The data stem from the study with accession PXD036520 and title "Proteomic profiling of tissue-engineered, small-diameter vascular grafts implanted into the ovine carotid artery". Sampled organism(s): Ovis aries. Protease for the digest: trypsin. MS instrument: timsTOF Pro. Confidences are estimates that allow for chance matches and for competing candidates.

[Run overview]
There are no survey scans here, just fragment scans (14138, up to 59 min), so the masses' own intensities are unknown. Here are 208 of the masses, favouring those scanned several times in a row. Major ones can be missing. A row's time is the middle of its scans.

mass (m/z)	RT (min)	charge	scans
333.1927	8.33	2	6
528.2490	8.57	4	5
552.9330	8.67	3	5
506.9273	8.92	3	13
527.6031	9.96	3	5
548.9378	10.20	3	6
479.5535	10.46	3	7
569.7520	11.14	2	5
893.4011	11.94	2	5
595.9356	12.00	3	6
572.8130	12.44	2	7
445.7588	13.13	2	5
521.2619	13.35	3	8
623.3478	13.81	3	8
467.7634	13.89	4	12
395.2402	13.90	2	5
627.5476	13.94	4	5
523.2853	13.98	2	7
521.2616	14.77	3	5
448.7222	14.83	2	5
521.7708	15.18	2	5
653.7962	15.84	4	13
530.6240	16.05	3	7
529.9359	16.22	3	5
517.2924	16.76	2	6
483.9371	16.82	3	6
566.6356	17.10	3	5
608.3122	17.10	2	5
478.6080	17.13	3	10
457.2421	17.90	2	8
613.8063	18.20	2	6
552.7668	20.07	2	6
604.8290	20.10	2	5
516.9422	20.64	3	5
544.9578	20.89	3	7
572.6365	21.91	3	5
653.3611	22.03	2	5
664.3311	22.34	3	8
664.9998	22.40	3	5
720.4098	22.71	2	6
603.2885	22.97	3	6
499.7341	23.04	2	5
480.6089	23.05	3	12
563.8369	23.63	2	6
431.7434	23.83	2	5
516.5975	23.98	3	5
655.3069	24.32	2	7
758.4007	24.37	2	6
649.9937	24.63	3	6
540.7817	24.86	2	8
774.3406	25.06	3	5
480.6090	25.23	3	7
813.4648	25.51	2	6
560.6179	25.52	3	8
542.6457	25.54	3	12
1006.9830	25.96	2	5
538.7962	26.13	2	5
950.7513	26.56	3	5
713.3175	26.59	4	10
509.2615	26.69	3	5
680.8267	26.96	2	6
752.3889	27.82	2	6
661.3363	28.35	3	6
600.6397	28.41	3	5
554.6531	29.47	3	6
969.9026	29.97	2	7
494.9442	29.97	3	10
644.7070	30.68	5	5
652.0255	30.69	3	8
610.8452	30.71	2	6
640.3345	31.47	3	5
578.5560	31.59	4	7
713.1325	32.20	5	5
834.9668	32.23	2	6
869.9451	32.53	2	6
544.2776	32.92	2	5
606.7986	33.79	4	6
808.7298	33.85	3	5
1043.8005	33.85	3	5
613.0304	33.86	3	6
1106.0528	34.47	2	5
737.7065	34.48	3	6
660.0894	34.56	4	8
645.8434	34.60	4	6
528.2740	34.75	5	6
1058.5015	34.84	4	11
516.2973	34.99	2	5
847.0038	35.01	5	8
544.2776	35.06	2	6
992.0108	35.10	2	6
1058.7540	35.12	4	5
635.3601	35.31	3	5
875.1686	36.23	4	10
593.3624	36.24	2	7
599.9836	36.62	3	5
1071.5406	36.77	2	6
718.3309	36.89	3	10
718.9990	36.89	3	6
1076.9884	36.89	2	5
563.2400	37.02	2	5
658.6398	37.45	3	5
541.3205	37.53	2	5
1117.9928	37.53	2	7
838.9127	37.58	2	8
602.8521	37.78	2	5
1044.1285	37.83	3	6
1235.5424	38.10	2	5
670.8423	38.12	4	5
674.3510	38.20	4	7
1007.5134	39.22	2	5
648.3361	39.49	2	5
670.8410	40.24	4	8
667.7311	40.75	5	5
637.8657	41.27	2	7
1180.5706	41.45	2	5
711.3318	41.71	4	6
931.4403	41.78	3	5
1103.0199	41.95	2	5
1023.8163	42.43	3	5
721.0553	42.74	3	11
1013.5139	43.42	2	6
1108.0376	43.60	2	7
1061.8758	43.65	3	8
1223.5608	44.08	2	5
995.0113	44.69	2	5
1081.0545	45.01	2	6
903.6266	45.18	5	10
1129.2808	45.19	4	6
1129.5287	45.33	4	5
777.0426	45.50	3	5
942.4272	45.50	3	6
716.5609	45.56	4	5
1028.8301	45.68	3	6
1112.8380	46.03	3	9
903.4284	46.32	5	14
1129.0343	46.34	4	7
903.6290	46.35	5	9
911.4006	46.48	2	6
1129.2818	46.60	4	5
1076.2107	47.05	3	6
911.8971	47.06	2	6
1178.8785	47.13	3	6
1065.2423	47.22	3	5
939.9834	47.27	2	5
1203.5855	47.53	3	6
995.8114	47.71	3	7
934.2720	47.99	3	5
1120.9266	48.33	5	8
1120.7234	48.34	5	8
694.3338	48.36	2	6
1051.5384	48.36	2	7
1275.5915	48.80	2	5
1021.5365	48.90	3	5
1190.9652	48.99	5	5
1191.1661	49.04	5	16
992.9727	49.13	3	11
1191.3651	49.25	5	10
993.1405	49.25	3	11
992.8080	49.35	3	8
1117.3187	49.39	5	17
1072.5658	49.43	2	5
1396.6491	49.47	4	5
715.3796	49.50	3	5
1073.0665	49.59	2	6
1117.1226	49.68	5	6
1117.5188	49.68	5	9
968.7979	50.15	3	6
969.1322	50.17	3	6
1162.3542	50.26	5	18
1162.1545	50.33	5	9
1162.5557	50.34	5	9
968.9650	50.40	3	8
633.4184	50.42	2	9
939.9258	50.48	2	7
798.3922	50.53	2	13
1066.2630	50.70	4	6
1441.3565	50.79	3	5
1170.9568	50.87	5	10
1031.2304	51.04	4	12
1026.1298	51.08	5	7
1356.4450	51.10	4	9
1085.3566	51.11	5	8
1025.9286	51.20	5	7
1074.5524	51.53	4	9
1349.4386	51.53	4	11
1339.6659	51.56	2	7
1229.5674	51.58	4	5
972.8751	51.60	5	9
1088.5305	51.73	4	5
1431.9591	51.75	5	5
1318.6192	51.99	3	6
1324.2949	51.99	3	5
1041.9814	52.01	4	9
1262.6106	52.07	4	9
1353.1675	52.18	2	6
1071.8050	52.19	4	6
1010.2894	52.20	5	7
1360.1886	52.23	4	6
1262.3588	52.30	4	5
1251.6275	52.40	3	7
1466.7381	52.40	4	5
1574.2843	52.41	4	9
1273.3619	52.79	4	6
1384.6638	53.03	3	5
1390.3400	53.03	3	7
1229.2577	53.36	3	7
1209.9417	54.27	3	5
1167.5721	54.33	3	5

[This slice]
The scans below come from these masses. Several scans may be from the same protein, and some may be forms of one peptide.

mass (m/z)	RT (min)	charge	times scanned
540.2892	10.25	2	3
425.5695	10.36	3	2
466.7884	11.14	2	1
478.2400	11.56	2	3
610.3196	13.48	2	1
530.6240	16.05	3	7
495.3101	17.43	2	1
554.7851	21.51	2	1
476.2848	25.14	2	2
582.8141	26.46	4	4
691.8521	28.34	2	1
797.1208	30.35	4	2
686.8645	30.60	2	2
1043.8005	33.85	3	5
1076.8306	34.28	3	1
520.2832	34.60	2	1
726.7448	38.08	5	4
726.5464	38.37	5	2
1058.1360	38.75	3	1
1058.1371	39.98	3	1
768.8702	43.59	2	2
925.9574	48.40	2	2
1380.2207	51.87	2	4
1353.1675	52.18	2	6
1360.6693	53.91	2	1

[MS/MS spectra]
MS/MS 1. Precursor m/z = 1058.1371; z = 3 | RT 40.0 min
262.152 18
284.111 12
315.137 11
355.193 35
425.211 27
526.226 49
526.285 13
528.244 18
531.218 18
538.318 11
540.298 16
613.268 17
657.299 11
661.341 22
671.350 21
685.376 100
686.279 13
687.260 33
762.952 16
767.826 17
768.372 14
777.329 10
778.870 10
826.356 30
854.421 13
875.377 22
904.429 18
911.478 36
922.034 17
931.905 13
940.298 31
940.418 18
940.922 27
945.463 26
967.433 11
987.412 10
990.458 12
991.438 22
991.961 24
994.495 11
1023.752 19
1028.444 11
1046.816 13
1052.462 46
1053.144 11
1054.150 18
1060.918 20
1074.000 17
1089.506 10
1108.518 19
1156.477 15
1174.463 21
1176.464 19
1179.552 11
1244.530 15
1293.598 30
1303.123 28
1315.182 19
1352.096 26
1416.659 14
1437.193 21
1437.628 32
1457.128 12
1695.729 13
Candidate: NGQPESEDK[+43.0058]YGTTTSQLDADGSYFLYSR [35%]
Assignments: 262.152: y2; 425.211: y3; 685.376: y5; 1293.598: y11; 526.226: b5; 613.268: b6; 1028.444: b9; 940.418: b17(2+); 1244.530: b23(2+); 1089.506: y9-H2O; 1174.463: b10-NH3; 767.826: b14-NH3(2+); 875.377: b16-NH3(2+); 931.905: b17-NH3(2+); 1052.462: precursor-NH3(3+); 940.922: b17(2+) iso1

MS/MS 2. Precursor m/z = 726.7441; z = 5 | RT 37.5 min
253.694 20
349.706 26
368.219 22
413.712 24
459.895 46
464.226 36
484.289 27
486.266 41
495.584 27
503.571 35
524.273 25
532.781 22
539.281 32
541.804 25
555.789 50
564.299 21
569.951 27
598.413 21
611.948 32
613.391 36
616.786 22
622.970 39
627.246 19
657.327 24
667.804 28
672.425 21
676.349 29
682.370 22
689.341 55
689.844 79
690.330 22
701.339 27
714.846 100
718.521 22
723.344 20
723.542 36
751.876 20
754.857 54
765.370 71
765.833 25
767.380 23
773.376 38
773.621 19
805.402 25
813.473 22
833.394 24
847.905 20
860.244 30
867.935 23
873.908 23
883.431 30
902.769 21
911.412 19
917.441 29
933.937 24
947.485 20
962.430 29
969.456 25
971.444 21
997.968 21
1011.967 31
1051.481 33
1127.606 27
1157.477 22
Candidate: LRVDKNSWQEGDTYAC[+57.0215]VVMHEALHNHYTQK [99%]
Assignments: 539.281: y4; 676.349: y5; 464.226: y7(2+); 689.341: y11(2+); 459.895: y11(3+); 754.857: y12(2+); 503.571: y12(3+); 933.937: y15(2+); 622.970: y15(3+); 969.456: y16(2+); 484.289: b4; 813.473: b7; 1127.606: b9; 564.299: b9(2+); 657.327: b11(2+); 714.846: b12(2+); 765.370: b13(2+); 962.430: b16(2+); 1011.967: b17(2+); 555.789: b9-NH3(2+); 873.908: b15-NH3(2+); 723.344: precursor-NH3(5+); 689.844: y11(2+) iso1; 723.542: precursor-NH3(5+) iso1

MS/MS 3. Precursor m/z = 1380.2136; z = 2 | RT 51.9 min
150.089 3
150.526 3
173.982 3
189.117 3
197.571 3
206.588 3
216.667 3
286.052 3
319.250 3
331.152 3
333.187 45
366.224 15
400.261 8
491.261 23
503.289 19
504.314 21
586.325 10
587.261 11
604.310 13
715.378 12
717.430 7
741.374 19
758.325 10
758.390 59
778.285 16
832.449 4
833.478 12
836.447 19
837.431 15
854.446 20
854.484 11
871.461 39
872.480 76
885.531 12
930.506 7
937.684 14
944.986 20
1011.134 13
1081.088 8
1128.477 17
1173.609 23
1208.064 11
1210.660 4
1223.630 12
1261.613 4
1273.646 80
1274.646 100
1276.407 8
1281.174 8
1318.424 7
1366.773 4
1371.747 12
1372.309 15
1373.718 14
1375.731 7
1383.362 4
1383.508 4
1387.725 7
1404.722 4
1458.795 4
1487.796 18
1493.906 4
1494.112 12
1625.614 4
Candidate: SNLVGMGVIPLEYLPGESADTLGLTGR [90%]
Assignments: 333.187: y3; 503.289: y5; 717.430: y7; 832.449: y8; 1273.646: y13; 944.986: y18(2+); 1173.609: y23(2+); 758.390: b8; 871.461: b9; 1210.660: b12; 1373.718: b13; 741.374: b8-NH3; 854.446: b9-NH3; 1274.646: y13 iso1

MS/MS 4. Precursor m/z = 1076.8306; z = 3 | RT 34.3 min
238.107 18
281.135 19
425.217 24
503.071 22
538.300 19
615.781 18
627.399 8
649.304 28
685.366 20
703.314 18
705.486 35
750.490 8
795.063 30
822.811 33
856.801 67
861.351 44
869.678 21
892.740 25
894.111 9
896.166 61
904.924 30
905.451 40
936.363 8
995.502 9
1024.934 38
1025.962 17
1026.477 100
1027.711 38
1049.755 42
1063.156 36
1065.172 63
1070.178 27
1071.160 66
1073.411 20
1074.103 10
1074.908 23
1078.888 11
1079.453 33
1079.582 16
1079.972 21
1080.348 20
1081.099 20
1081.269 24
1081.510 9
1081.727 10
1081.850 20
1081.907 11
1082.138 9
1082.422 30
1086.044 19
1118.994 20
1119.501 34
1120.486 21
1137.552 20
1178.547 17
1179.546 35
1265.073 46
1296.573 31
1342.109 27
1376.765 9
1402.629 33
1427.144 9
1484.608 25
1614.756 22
Candidate: unknown

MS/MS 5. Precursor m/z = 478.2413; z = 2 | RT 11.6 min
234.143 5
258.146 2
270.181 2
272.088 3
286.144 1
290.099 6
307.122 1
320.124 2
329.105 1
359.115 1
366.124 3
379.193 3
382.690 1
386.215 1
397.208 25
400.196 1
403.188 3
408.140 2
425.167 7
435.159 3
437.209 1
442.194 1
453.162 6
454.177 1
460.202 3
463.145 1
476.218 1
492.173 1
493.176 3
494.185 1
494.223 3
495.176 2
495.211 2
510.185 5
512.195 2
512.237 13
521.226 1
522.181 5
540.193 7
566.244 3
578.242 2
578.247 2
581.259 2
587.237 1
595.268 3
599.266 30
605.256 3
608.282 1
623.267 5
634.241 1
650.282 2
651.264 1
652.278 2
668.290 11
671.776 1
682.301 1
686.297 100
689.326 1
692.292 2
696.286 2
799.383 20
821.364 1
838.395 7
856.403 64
Candidate: VGISSDYSK [99%]
Assignments: 234.143: y2; 397.208: y3; 512.237: y4; 599.266: y5; 686.297: y6; 799.383: y7; 400.196: y7(2+); 856.403: y8; 270.181: b3; 379.193: y3-H2O; 494.223: y4-H2O; 495.211: y4-NH3; 581.259: y5-H2O; 668.290: y6-H2O; 838.395: y8-H2O; 258.146: int(GIS); 272.088: int(SSD-H2O); 290.099: int(SSD); 453.162: int(SSDY)

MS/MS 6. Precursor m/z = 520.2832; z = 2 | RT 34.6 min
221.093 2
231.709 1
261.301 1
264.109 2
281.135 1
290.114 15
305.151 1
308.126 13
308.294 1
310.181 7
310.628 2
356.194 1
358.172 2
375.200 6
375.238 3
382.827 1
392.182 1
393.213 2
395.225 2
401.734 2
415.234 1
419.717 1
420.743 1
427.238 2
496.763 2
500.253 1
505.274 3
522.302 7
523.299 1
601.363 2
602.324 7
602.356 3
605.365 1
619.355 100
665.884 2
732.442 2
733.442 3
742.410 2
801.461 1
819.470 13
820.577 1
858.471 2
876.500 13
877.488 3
Candidate: YGSLPFSIR [99%]
Assignments: 375.238: y3; 522.302: y4; 619.355: y5; 310.181: y5(2+); 732.442: y6; 819.470: y7; 876.500: y8; 221.093: b2; 308.126: b3; 505.274: y4-NH3; 602.324: y5-NH3; 801.461: y7-H2O; 401.734: y7-NH3(2+); 858.471: y8-H2O; 290.114: b3-H2O; 500.253: b5-H2O

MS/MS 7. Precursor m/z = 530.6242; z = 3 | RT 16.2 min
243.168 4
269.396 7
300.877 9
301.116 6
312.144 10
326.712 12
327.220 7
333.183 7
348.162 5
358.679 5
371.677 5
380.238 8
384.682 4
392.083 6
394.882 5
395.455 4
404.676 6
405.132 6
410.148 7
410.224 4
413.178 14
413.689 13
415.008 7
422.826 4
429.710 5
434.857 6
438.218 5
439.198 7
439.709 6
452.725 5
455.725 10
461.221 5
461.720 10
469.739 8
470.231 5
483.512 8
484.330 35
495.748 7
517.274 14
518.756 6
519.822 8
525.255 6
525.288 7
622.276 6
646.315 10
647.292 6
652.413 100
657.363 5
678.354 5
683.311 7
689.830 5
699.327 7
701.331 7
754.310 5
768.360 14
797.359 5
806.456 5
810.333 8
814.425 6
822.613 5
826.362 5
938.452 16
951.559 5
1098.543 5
Candidate: C[+57.0215]KVHNEGLPAPIVR [90%]
Assignments: 484.330: y4; 652.413: y6; 326.712: y6(2+); 951.559: y9; 525.255: b4; 768.360: b6; 384.682: b6(2+); 938.452: b8; 469.739: b8(2+); 622.276: b5-NH3; 404.676: b7-NH3(2+); 461.221: b8-NH3(2+); 301.116: int(NEG)

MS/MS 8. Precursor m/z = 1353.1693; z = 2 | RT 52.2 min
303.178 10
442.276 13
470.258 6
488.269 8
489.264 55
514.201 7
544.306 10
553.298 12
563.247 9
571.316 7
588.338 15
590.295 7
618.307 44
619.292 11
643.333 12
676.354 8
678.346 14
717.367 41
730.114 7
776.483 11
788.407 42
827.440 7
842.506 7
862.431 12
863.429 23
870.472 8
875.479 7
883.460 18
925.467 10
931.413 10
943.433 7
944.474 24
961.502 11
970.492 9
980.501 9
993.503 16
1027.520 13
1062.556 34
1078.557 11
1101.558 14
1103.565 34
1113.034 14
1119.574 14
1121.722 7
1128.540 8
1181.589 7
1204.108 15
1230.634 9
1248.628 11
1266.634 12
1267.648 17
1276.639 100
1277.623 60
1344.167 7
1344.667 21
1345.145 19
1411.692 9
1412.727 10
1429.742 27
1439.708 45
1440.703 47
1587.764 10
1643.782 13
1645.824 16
Candidate: STLSVTC[+57.0215]LVTGFYPDYIAVEWQR [99%]
Assignments: 303.178: y2; 489.264: y3; 618.307: y4; 717.367: y5; 788.407: y6; 1276.639: y10; 1439.708: y11; 1643.782: y13; 488.269: b5; 862.431: b8; 961.502: b9; 1062.556: b10; 1119.574: b11; 1266.634: b12; 970.492: y16-NH3(2+); 470.258: b5-H2O; 571.316: b6-H2O; 1101.558: b11-H2O; 1248.628: b12-H2O; 1411.692: b13-H2O; 1344.167: precursor-H2O(2+); 1344.667: precursor-NH3(2+); 1267.648: b12 iso1; 1440.703: y11 iso1

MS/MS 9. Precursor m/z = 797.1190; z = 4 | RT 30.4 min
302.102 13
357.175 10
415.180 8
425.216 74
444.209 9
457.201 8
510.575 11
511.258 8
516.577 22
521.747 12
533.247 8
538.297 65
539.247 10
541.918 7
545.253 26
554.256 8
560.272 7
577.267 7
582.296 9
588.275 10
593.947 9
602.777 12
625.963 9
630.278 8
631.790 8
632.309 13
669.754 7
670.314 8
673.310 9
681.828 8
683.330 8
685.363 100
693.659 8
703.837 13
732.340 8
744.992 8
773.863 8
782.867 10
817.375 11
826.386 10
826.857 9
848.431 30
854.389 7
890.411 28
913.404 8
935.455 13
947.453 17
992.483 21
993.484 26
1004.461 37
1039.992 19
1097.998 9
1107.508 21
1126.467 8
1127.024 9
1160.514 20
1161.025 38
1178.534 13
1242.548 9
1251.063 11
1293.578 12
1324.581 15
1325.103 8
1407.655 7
Candidate: ARQPESEDKYGTTTSQLDADGSYFLYSR [99%]
Assignments: 425.216: y3; 538.297: y4; 685.363: y5; 848.431: y6; 935.455: y7; 992.483: y8; 1107.508: y9; 554.256: y9(2+); 1178.534: y10; 1293.578: y11; 703.837: y12(2+); 582.296: b5; 913.404: b8; 457.201: b8(2+); 602.777: b10(2+); 681.828: b12(2+); 732.340: b13(2+); 782.867: b14(2+); 826.386: b15(2+); 890.411: b16(2+); 593.947: b16(3+); 1004.461: b18(2+); 1039.992: b19(2+); 693.659: b19(3+); 1251.063: b23(2+); 1324.581: b24(2+); 545.253: y9-H2O(2+); 1160.514: y10-H2O; 673.310: b12-NH3(2+); 773.863: b14-H2O(2+); 817.375: b15-H2O(2+); 1161.025: b22-NH3(2+); 1242.548: b23-NH3(2+); 357.175: int(QLD); 415.180: int(LDAD); 444.209: int(SQLD); 511.258: int(RQPE); 993.484: y8 iso1

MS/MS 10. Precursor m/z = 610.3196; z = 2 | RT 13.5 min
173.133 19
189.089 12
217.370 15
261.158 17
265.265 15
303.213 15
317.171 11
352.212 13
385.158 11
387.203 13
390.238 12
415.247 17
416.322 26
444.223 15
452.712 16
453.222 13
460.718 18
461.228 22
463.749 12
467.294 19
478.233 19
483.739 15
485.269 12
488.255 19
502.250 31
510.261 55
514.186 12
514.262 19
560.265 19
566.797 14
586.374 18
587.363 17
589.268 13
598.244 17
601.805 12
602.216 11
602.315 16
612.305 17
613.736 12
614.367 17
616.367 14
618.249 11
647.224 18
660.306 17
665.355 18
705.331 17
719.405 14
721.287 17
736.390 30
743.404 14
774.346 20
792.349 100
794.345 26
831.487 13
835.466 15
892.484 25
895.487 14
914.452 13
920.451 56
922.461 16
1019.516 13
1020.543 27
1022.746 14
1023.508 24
Candidate: SLVKWESENK [99%]
Assignments: 261.158: y2; 792.349: y6; 920.451: y7; 1019.516: y8; 510.261: y8(2+); 566.797: y9(2+); 614.367: b5; 743.404: b6; 774.346: y6-H2O; 586.374: a5; 601.805: precursor-NH3(2+); 444.223: int(KWE)

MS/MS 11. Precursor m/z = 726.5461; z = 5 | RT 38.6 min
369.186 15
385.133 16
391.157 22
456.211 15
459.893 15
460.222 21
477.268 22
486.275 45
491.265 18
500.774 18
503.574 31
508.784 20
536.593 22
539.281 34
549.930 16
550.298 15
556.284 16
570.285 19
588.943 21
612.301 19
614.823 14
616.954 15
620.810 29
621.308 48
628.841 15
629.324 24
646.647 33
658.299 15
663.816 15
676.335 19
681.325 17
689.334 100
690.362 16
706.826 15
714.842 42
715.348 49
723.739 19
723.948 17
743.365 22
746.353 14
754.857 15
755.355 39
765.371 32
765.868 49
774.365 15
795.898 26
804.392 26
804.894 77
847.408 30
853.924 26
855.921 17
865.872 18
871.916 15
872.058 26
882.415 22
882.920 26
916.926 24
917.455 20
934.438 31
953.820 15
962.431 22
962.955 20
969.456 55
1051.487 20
Candidate: no confident match

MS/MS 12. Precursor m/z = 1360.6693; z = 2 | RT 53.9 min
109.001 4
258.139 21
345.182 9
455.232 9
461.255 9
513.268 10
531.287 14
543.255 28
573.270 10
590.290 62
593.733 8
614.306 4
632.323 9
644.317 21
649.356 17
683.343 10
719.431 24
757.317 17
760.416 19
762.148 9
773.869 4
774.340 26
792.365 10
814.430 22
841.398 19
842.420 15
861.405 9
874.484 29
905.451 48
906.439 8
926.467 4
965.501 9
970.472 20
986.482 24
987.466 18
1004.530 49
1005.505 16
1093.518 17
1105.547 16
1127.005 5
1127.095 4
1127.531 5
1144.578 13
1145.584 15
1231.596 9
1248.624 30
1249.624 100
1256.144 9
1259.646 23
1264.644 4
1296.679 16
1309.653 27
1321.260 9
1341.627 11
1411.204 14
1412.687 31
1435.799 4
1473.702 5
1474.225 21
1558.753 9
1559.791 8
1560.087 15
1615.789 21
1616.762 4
Candidate: [+43.0058]-STLSVTC[+57.0215]LVTGFYPDYIAVEWQK [90%]
Assignments: 461.255: y3; 590.290: y4; 760.416: y6; 1248.624: y10; 1558.753: y12; 1615.789: y13; 345.182: b3; 531.287: b5; 632.323: b6; 792.365: b7; 905.451: b8; 1004.530: b9; 1105.547: b10; 1309.653: b12; 573.270: y4-NH3; 1231.596: y10-NH3; 513.268: b5-H2O; 614.306: b6-H2O; 774.340: b7-H2O; 986.482: b9-H2O; 1144.578: b11-H2O; 543.255: int(VEWQ); 1145.584: b11-H2O iso1

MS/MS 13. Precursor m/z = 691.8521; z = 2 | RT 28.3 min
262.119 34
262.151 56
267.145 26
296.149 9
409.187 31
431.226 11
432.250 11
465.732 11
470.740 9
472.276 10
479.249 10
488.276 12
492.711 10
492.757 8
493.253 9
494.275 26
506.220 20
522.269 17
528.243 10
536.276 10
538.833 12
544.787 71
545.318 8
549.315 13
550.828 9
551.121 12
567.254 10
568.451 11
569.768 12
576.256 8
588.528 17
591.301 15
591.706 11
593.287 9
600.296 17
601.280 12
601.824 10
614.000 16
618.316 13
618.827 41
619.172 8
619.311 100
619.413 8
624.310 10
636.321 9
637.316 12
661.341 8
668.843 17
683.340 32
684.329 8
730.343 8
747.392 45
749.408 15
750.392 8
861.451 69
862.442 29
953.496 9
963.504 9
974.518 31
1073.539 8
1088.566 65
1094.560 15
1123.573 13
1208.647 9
Candidate: FFNLNKLEDSR [99%]
Assignments: 262.151: y2; 506.220: y4; 619.311: y5; 747.392: y6; 861.451: y7; 431.226: y7(2+); 974.518: y8; 1088.566: y9; 544.787: y9(2+); 618.316: y10(2+); 409.187: b3; 522.269: b4; 636.321: b5; 479.249: y8-NH3(2+); 536.276: y9-NH3(2+); 267.145: a2; 494.275: a4; 683.340: precursor-NH3(2+); 262.119: int(FN)

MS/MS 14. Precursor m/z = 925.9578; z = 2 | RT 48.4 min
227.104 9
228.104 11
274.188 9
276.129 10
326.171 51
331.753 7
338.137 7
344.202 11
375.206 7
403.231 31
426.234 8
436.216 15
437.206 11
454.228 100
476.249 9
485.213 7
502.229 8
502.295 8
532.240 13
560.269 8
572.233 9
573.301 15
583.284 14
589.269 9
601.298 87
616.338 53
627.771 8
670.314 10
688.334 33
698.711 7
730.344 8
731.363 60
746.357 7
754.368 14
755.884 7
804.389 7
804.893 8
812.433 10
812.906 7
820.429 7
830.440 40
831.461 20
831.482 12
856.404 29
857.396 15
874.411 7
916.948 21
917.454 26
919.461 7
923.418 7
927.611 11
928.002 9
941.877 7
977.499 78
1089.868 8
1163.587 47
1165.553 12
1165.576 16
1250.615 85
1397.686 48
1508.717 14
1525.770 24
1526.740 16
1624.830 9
Candidate: PEVQFSWFVDNVEVR [99%]
Assignments: 274.188: y2; 403.231: y3; 502.295: y4; 616.338: y5; 731.363: y6; 830.440: y7; 977.499: y8; 1163.587: y9; 1250.615: y10; 1397.686: y11; 1525.770: y12; 1624.830: y13; 812.906: y13(2+); 227.104: b2; 326.171: b3; 454.228: b4; 601.298: b5; 688.334: b6; 874.411: b7; 812.433: y7-H2O; 573.301: y9-H2O(2+); 1508.717: y12-NH3; 754.368: y12-H2O(2+); 804.389: y13-NH3(2+); 436.216: b4-H2O; 437.206: b4-NH3; 583.284: b5-H2O; 670.314: b6-H2O; 856.404: b7-H2O; 857.396: b7-NH3; 426.234: a4; 916.948: precursor-H2O(2+); 917.454: precursor-NH3(2+); 375.206: int(VQF); 804.893: y13-NH3(2+) iso1

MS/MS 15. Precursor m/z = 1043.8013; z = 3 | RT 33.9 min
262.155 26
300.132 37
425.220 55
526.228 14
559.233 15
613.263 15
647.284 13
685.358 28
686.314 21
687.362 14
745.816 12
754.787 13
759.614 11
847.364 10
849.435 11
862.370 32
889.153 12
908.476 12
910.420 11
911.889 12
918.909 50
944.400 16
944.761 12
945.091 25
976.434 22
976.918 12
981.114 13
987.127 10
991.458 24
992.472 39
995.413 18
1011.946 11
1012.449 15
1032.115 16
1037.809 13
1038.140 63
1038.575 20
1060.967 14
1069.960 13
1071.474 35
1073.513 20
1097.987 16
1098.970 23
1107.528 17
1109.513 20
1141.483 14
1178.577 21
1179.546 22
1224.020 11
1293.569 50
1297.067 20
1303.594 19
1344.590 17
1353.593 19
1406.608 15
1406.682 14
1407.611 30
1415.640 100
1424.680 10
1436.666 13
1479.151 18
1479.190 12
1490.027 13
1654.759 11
Candidate: NGQPESEDKYGTTTSQLDADGSYFLYSR [99%]
Assignments: 262.155: y2; 425.220: y3; 685.358: y5; 992.472: y8; 1107.528: y9; 1293.569: y11; 647.284: y11(2+); 1406.682: y12; 991.458: y18(2+); 1415.640: y25(2+); 300.132: b3; 526.228: b5; 613.263: b6; 1407.611: b13; 862.370: b16(2+); 918.909: b17(2+); 976.434: b18(2+); 1011.946: b19(2+); 1097.987: b21(2+); 1141.483: b22(2+); 1406.608: y25-H2O(2+); 745.816: b14-H2O(2+); 910.420: b17-NH3(2+); 1060.967: b20-NH3(2+); 1344.590: b25-NH3(2+); 1037.809: precursor-H2O(3+); 1038.140: precursor-NH3(3+); 1012.449: b19(2+) iso1

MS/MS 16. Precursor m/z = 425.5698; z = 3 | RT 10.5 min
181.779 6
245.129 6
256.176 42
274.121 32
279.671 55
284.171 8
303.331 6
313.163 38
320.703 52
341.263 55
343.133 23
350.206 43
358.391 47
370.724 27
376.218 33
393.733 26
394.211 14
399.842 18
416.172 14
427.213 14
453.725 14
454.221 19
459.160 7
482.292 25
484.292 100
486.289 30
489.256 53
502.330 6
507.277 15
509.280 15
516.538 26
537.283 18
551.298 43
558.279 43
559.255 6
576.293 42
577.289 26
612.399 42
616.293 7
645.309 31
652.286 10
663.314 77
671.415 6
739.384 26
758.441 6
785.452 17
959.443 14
Candidate: LRVDKSSWQR [99%]
Assignments: 489.256: y3; 245.129: y3(2+); 576.293: y4; 663.314: y5; 453.725: y7(2+); 484.292: b4; 350.206: b6(2+); 393.733: b7(2+); 558.279: y4-H2O; 559.255: y4-NH3; 645.309: y5-H2O; 341.263: a3

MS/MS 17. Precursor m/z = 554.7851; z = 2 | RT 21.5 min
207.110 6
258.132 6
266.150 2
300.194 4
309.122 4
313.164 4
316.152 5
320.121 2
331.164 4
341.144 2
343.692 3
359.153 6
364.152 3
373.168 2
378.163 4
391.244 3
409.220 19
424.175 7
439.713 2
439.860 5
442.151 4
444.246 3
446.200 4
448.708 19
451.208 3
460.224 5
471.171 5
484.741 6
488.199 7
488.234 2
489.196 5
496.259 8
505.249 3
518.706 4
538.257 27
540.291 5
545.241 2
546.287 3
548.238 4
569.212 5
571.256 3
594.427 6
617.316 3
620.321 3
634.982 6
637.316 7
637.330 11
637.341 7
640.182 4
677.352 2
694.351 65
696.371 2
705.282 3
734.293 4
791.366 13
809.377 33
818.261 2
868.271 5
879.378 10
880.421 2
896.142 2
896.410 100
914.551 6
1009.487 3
Candidate: VLSN[+0.9840]GVEFSR [99%]
Assignments: 409.220: y3; 538.257: y4; 637.330: y5; 694.351: y6; 809.377: y7; 896.410: y8; 448.708: y8(2+); 1009.487: y9; 505.249: y9(2+); 300.194: b3; 791.366: y7-H2O; 879.378: y8-NH3; 316.152: int(LSN[+0.9840]); 359.153: int(SN[+0.9840]GV); 364.152: int(EFS); 373.168: int(LSN[+0.9840]G)

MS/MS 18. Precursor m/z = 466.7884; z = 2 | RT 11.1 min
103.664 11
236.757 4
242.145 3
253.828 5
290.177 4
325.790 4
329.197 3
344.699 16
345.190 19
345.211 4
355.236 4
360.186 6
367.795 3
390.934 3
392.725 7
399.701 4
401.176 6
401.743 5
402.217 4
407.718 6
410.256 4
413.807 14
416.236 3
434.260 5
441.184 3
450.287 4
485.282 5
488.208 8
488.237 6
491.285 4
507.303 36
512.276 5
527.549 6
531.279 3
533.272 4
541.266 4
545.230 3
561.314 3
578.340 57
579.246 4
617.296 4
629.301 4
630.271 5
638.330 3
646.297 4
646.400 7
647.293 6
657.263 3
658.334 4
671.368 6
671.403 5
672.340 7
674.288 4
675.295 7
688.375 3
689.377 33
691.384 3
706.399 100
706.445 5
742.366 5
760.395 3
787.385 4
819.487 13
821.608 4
Candidate: ILQAGFKR [99%]
Assignments: 450.287: y3; 507.303: y4; 578.340: y5; 706.399: y6; 819.487: y7; 355.236: b3; 561.314: y5-NH3; 689.377: y6-NH3; 345.190: y6-NH3(2+)

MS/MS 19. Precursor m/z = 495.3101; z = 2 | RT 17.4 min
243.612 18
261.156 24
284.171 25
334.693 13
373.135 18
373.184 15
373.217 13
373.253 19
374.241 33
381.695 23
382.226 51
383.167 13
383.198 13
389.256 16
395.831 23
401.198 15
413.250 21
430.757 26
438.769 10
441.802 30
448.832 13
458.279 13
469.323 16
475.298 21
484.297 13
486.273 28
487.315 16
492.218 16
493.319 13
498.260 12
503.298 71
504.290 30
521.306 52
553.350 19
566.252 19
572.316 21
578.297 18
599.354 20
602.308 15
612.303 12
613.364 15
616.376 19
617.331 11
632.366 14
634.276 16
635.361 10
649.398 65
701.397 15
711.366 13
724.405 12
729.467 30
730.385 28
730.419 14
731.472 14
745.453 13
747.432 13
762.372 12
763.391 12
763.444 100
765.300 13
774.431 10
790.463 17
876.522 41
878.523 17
Candidate: LLNKFLNK [99%]
Assignments: 261.156: y2; 374.241: y3; 521.306: y4; 649.398: y5; 763.444: y6; 382.226: y6(2+); 876.522: y7; 438.769: y7(2+); 469.323: b4; 616.376: b5; 729.467: b6; 503.298: y4-H2O; 504.290: y4-NH3; 632.366: y5-NH3; 599.354: b5-NH3; 413.250: b7-H2O(2+); 389.256: int(KFL)

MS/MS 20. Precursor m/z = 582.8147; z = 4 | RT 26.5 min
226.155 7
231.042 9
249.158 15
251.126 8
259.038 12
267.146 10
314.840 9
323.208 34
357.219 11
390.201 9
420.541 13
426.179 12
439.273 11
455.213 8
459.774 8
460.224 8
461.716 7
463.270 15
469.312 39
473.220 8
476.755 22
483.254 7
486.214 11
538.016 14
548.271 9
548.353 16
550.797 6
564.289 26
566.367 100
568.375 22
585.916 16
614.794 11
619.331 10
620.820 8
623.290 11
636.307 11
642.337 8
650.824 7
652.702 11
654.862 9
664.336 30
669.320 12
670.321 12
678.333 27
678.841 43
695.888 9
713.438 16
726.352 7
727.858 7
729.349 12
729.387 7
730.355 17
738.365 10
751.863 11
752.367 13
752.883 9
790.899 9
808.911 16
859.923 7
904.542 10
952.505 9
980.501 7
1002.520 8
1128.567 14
Candidate: C[+57.0215]SKPPC[+57.0215]VSRPSVFIFPPKPK [90%]
Assignments: 469.312: y4; 566.367: y5; 713.438: y6; 357.219: y6(2+); 473.220: b4; 678.333: b12(2+); 751.863: b13(2+); 226.155: y2-H2O; 455.213: b4-H2O; 669.320: b12-H2O(2+); 323.208: int(KPP); 752.367: b13(2+) iso1

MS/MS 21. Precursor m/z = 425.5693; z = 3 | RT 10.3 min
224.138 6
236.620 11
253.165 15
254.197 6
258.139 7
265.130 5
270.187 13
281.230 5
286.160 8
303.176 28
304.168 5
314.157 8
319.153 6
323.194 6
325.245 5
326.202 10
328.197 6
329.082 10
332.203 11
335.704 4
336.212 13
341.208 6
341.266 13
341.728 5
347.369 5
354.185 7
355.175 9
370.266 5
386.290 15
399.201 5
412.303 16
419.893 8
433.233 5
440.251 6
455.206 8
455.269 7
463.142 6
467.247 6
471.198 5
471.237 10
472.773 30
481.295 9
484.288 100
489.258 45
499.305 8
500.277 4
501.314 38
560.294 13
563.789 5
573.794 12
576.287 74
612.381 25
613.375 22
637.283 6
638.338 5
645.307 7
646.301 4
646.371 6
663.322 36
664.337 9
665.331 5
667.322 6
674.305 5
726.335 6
Same precursor as scan 16 and at about the same time. Recurring here: that scan's b4, y3, y4 and y5.
Candidate: LRVDKSSWQR [99%]
Assignments: 303.176: y2; 489.258: y3; 576.287: y4; 663.322: y5; 270.187: b2; 484.288: b4; 612.381: b5; 236.620: y3-NH3(2+); 645.307: y5-H2O; 646.301: y5-NH3; 253.165: b2-NH3; 341.208: b6-H2O(2+); 341.266: a3; 419.893: precursor-NH3(3+)

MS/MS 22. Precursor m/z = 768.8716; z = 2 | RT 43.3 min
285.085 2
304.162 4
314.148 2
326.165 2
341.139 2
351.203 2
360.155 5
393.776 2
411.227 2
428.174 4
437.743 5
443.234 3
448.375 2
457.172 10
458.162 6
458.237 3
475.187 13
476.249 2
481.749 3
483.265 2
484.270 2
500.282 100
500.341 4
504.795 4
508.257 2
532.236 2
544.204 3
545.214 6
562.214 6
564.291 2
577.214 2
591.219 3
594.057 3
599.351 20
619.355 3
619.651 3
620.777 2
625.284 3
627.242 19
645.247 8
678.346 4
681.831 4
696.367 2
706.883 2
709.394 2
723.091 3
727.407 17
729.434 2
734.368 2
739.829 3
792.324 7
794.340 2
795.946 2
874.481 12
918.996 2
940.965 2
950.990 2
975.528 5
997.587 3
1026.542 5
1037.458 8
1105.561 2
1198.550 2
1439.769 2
Candidate: [-17.0265]-QFTDSTFQVPVER [99%]
Assignments: 304.162: y2; 500.282: y4; 599.351: y5; 727.407: y6; 874.481: y7; 437.743: y7(2+); 975.528: y8; 360.155: b3; 475.187: b4; 562.214: b5; 1037.458: b9; 709.394: y6-H2O; 457.172: b4-H2O; 458.162: b4-NH3; 544.204: b5-H2O; 645.247: b6-H2O; 792.324: b7-H2O; 476.249: int(TFQV)

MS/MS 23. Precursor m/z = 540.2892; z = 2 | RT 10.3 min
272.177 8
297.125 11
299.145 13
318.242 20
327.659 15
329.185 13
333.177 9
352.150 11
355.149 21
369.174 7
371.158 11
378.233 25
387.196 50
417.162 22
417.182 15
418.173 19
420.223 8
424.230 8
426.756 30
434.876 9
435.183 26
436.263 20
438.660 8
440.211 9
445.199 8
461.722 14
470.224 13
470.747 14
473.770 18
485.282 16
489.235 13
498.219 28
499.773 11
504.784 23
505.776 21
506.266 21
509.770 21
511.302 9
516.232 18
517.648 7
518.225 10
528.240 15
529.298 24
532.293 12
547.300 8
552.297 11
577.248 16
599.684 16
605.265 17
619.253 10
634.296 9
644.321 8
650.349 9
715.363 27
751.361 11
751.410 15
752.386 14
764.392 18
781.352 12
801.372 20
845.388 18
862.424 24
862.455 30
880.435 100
Candidate: AKETVDAFAK [99%]
Assignments: 436.263: y4; 650.349: y6; 751.410: y7; 880.435: y8; 329.185: b3; 529.298: b5; 644.321: b6; 715.363: b7; 862.424: b8; 845.388: b8-NH3

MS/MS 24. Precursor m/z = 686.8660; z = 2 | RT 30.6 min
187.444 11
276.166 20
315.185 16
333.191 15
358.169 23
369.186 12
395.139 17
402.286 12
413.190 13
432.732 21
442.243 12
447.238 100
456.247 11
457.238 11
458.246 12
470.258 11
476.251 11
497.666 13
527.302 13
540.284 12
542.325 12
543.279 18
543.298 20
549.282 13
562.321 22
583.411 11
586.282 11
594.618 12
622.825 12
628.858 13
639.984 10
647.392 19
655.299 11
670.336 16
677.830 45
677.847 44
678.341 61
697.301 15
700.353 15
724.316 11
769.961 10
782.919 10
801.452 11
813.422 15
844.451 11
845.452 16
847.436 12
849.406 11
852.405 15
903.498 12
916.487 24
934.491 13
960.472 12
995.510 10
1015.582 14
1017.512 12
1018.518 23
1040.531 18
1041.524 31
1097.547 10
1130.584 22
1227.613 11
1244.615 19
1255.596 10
Candidate: KNDVENILNWK [99%]
Assignments: 333.191: y2; 447.238: y3; 916.487: y7; 1130.584: y9; 1244.615: y10; 622.825: y10(2+); 358.169: b3; 457.238: b4; 586.282: b5; 813.422: b7; 1040.531: b9; 543.298: y4-NH3; 1227.613: y10-NH3; 677.847: precursor-H2O(2+); 678.341: precursor-NH3(2+); 456.247: int(VENI); 470.258: int(ENIL)

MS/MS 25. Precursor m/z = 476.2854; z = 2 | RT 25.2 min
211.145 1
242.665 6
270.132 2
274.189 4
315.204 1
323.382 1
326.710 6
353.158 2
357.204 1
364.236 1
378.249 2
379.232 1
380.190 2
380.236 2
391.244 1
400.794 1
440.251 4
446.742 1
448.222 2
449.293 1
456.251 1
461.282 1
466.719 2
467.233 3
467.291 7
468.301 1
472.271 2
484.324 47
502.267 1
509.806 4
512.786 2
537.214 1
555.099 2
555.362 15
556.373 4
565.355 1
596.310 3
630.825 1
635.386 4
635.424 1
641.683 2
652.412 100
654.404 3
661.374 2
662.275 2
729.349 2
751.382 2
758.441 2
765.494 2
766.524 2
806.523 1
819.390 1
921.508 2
Compared with scan 7, this peptide measures about 638.29 Da lighter. The peaks in common include scan 7's y4, y6 and y6(2+).
Candidate: EGLPAPIVR [99%]
Assignments: 274.189: y2; 484.324: y4; 242.665: y4(2+); 555.362: y5; 652.412: y6; 326.710: y6(2+); 765.494: y7; 467.291: y4-NH3; 635.386: y6-NH3; 211.145: int(LP); 379.232: int(LPAP)

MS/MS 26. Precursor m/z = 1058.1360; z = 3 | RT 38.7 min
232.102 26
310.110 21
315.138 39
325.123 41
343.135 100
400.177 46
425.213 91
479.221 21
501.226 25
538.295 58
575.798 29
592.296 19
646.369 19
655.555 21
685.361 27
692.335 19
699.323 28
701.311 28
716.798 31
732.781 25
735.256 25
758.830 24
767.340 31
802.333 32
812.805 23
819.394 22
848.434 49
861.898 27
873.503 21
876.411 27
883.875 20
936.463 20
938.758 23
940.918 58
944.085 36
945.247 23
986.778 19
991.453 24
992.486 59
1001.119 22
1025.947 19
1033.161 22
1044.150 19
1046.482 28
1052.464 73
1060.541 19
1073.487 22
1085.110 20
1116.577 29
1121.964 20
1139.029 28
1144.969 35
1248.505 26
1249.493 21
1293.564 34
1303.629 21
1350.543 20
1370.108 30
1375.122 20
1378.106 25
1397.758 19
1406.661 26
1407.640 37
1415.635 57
Candidate: [+43.0058]-NGQPESEDKYGTTTSQLDADGSYFLYSR [30%]
Assignments: 425.213: y3; 538.295: y4; 685.361: y5; 848.434: y6; 992.486: y8; 1293.564: y11; 1406.661: y12; 861.898: y15(2+); 991.453: y18(2+); 1415.635: y25(2+); 944.085: y25(3+); 986.778: y26(3+); 343.135: b3; 1248.505: b11; 883.875: b16(2+); 325.123: b3-H2O; 716.798: b13-H2O(2+); 315.138: a3; 1052.464: precursor-NH3(3+)

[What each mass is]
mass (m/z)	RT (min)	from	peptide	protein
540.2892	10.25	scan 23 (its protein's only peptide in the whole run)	AKETVDAFAK	REEP5 (rests on one peptide)
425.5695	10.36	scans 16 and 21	LRVDKSSWQR	Uncharacterized protein (A0AC11DIZ4)
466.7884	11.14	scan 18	ILQAGFKR	Microtubule-associated protein RP/EB family member 1 (A0A835ZVM3)
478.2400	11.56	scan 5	VGISSDYSK	Uncharacterized protein (A0AC11DIZ4)
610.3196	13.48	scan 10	SLVKWESENK	Nestin (A0A836APV3)
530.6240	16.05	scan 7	C[+57.0215]KVHNEGLPAPIVR	Uncharacterized protein (A0AC11DIZ4)
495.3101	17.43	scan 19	LLNKFLNK	Cytoplasmic aconitate hydratase (A0A836AM81)
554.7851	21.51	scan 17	VLSN[+0.9840]GVEFSR	GALM
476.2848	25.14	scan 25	EGLPAPIVR	Uncharacterized protein (A0AC11DIZ4)
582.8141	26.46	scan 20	C[+57.0215]SKPPC[+57.0215]VSRPSVFIFPPKPK	Uncharacterized protein (A0AC11DIZ4)
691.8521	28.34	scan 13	FFNLNKLEDSR	Cytoplasmic aconitate hydratase (A0A836AM81)
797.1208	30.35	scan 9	ARQPESEDKYGTTTSQLDADGSYFLYSR	Uncharacterized protein (A0AC11DIZ4)
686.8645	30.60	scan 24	KNDVENILNWK	Cytoplasmic aconitate hydratase (A0A836AM81)
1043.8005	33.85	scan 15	NGQPESEDKYGTTTSQLDADGSYFLYSR	Uncharacterized protein (A0AC11DIZ4)
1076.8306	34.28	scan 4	unassigned	-
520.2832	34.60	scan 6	YGSLPFSIR	Cytoplasmic aconitate hydratase (A0A836AM81)
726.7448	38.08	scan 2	LRVDKNSWQEGDTYAC[+57.0215]VVMHEALHNHYTQK	Uncharacterized protein (A0AC11DIZ4)
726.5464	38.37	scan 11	unassigned	-
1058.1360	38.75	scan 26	[+43.0058]-NGQPESEDKYGTTTSQLDADGSYFLYSR (only a guess)	Uncharacterized protein (A0AC11DIZ4), if the peptide is right
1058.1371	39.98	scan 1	NGQPESEDK[+43.0058]YGTTTSQLDADGSYFLYSR (only a guess)	Uncharacterized protein (A0AC11DIZ4), if the peptide is right
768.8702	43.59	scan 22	[-17.0265]-QFTDSTFQVPVER	CP
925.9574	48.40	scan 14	PEVQFSWFVDNVEVR	Uncharacterized protein (A0AC11DIZ4)
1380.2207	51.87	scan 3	SNLVGMGVIPLEYLPGESADTLGLTGR	Cytoplasmic aconitate hydratase (A0A836AM81)
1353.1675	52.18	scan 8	STLSVTC[+57.0215]LVTGFYPDYIAVEWQR	Uncharacterized protein (A0AC11DIZ4)
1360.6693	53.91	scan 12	[+43.0058]-STLSVTC[+57.0215]LVTGFYPDYIAVEWQK	Uncharacterized protein (A0AC11DIZ4)

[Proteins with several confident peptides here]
- Scans 2, 5, 7, 8, 9, 12, 14, 15, 16, 20, 21 and 25: 11 peptides of Uncharacterized protein (A0AC11DIZ4). These scans cover residues 121-135, 171-184, 211-291, 395-423 and 536-596 of its 624 residues. Scans 1 and 26 may belong here too.
- Scans 3, 6, 13, 19 and 24: 5 peptides of Cytoplasmic aconitate hydratase (JEQ12_009311, A0A836AM81). These scans cover residues 51-70, 87-97, 759-766 and 836-862 of its 919 residues.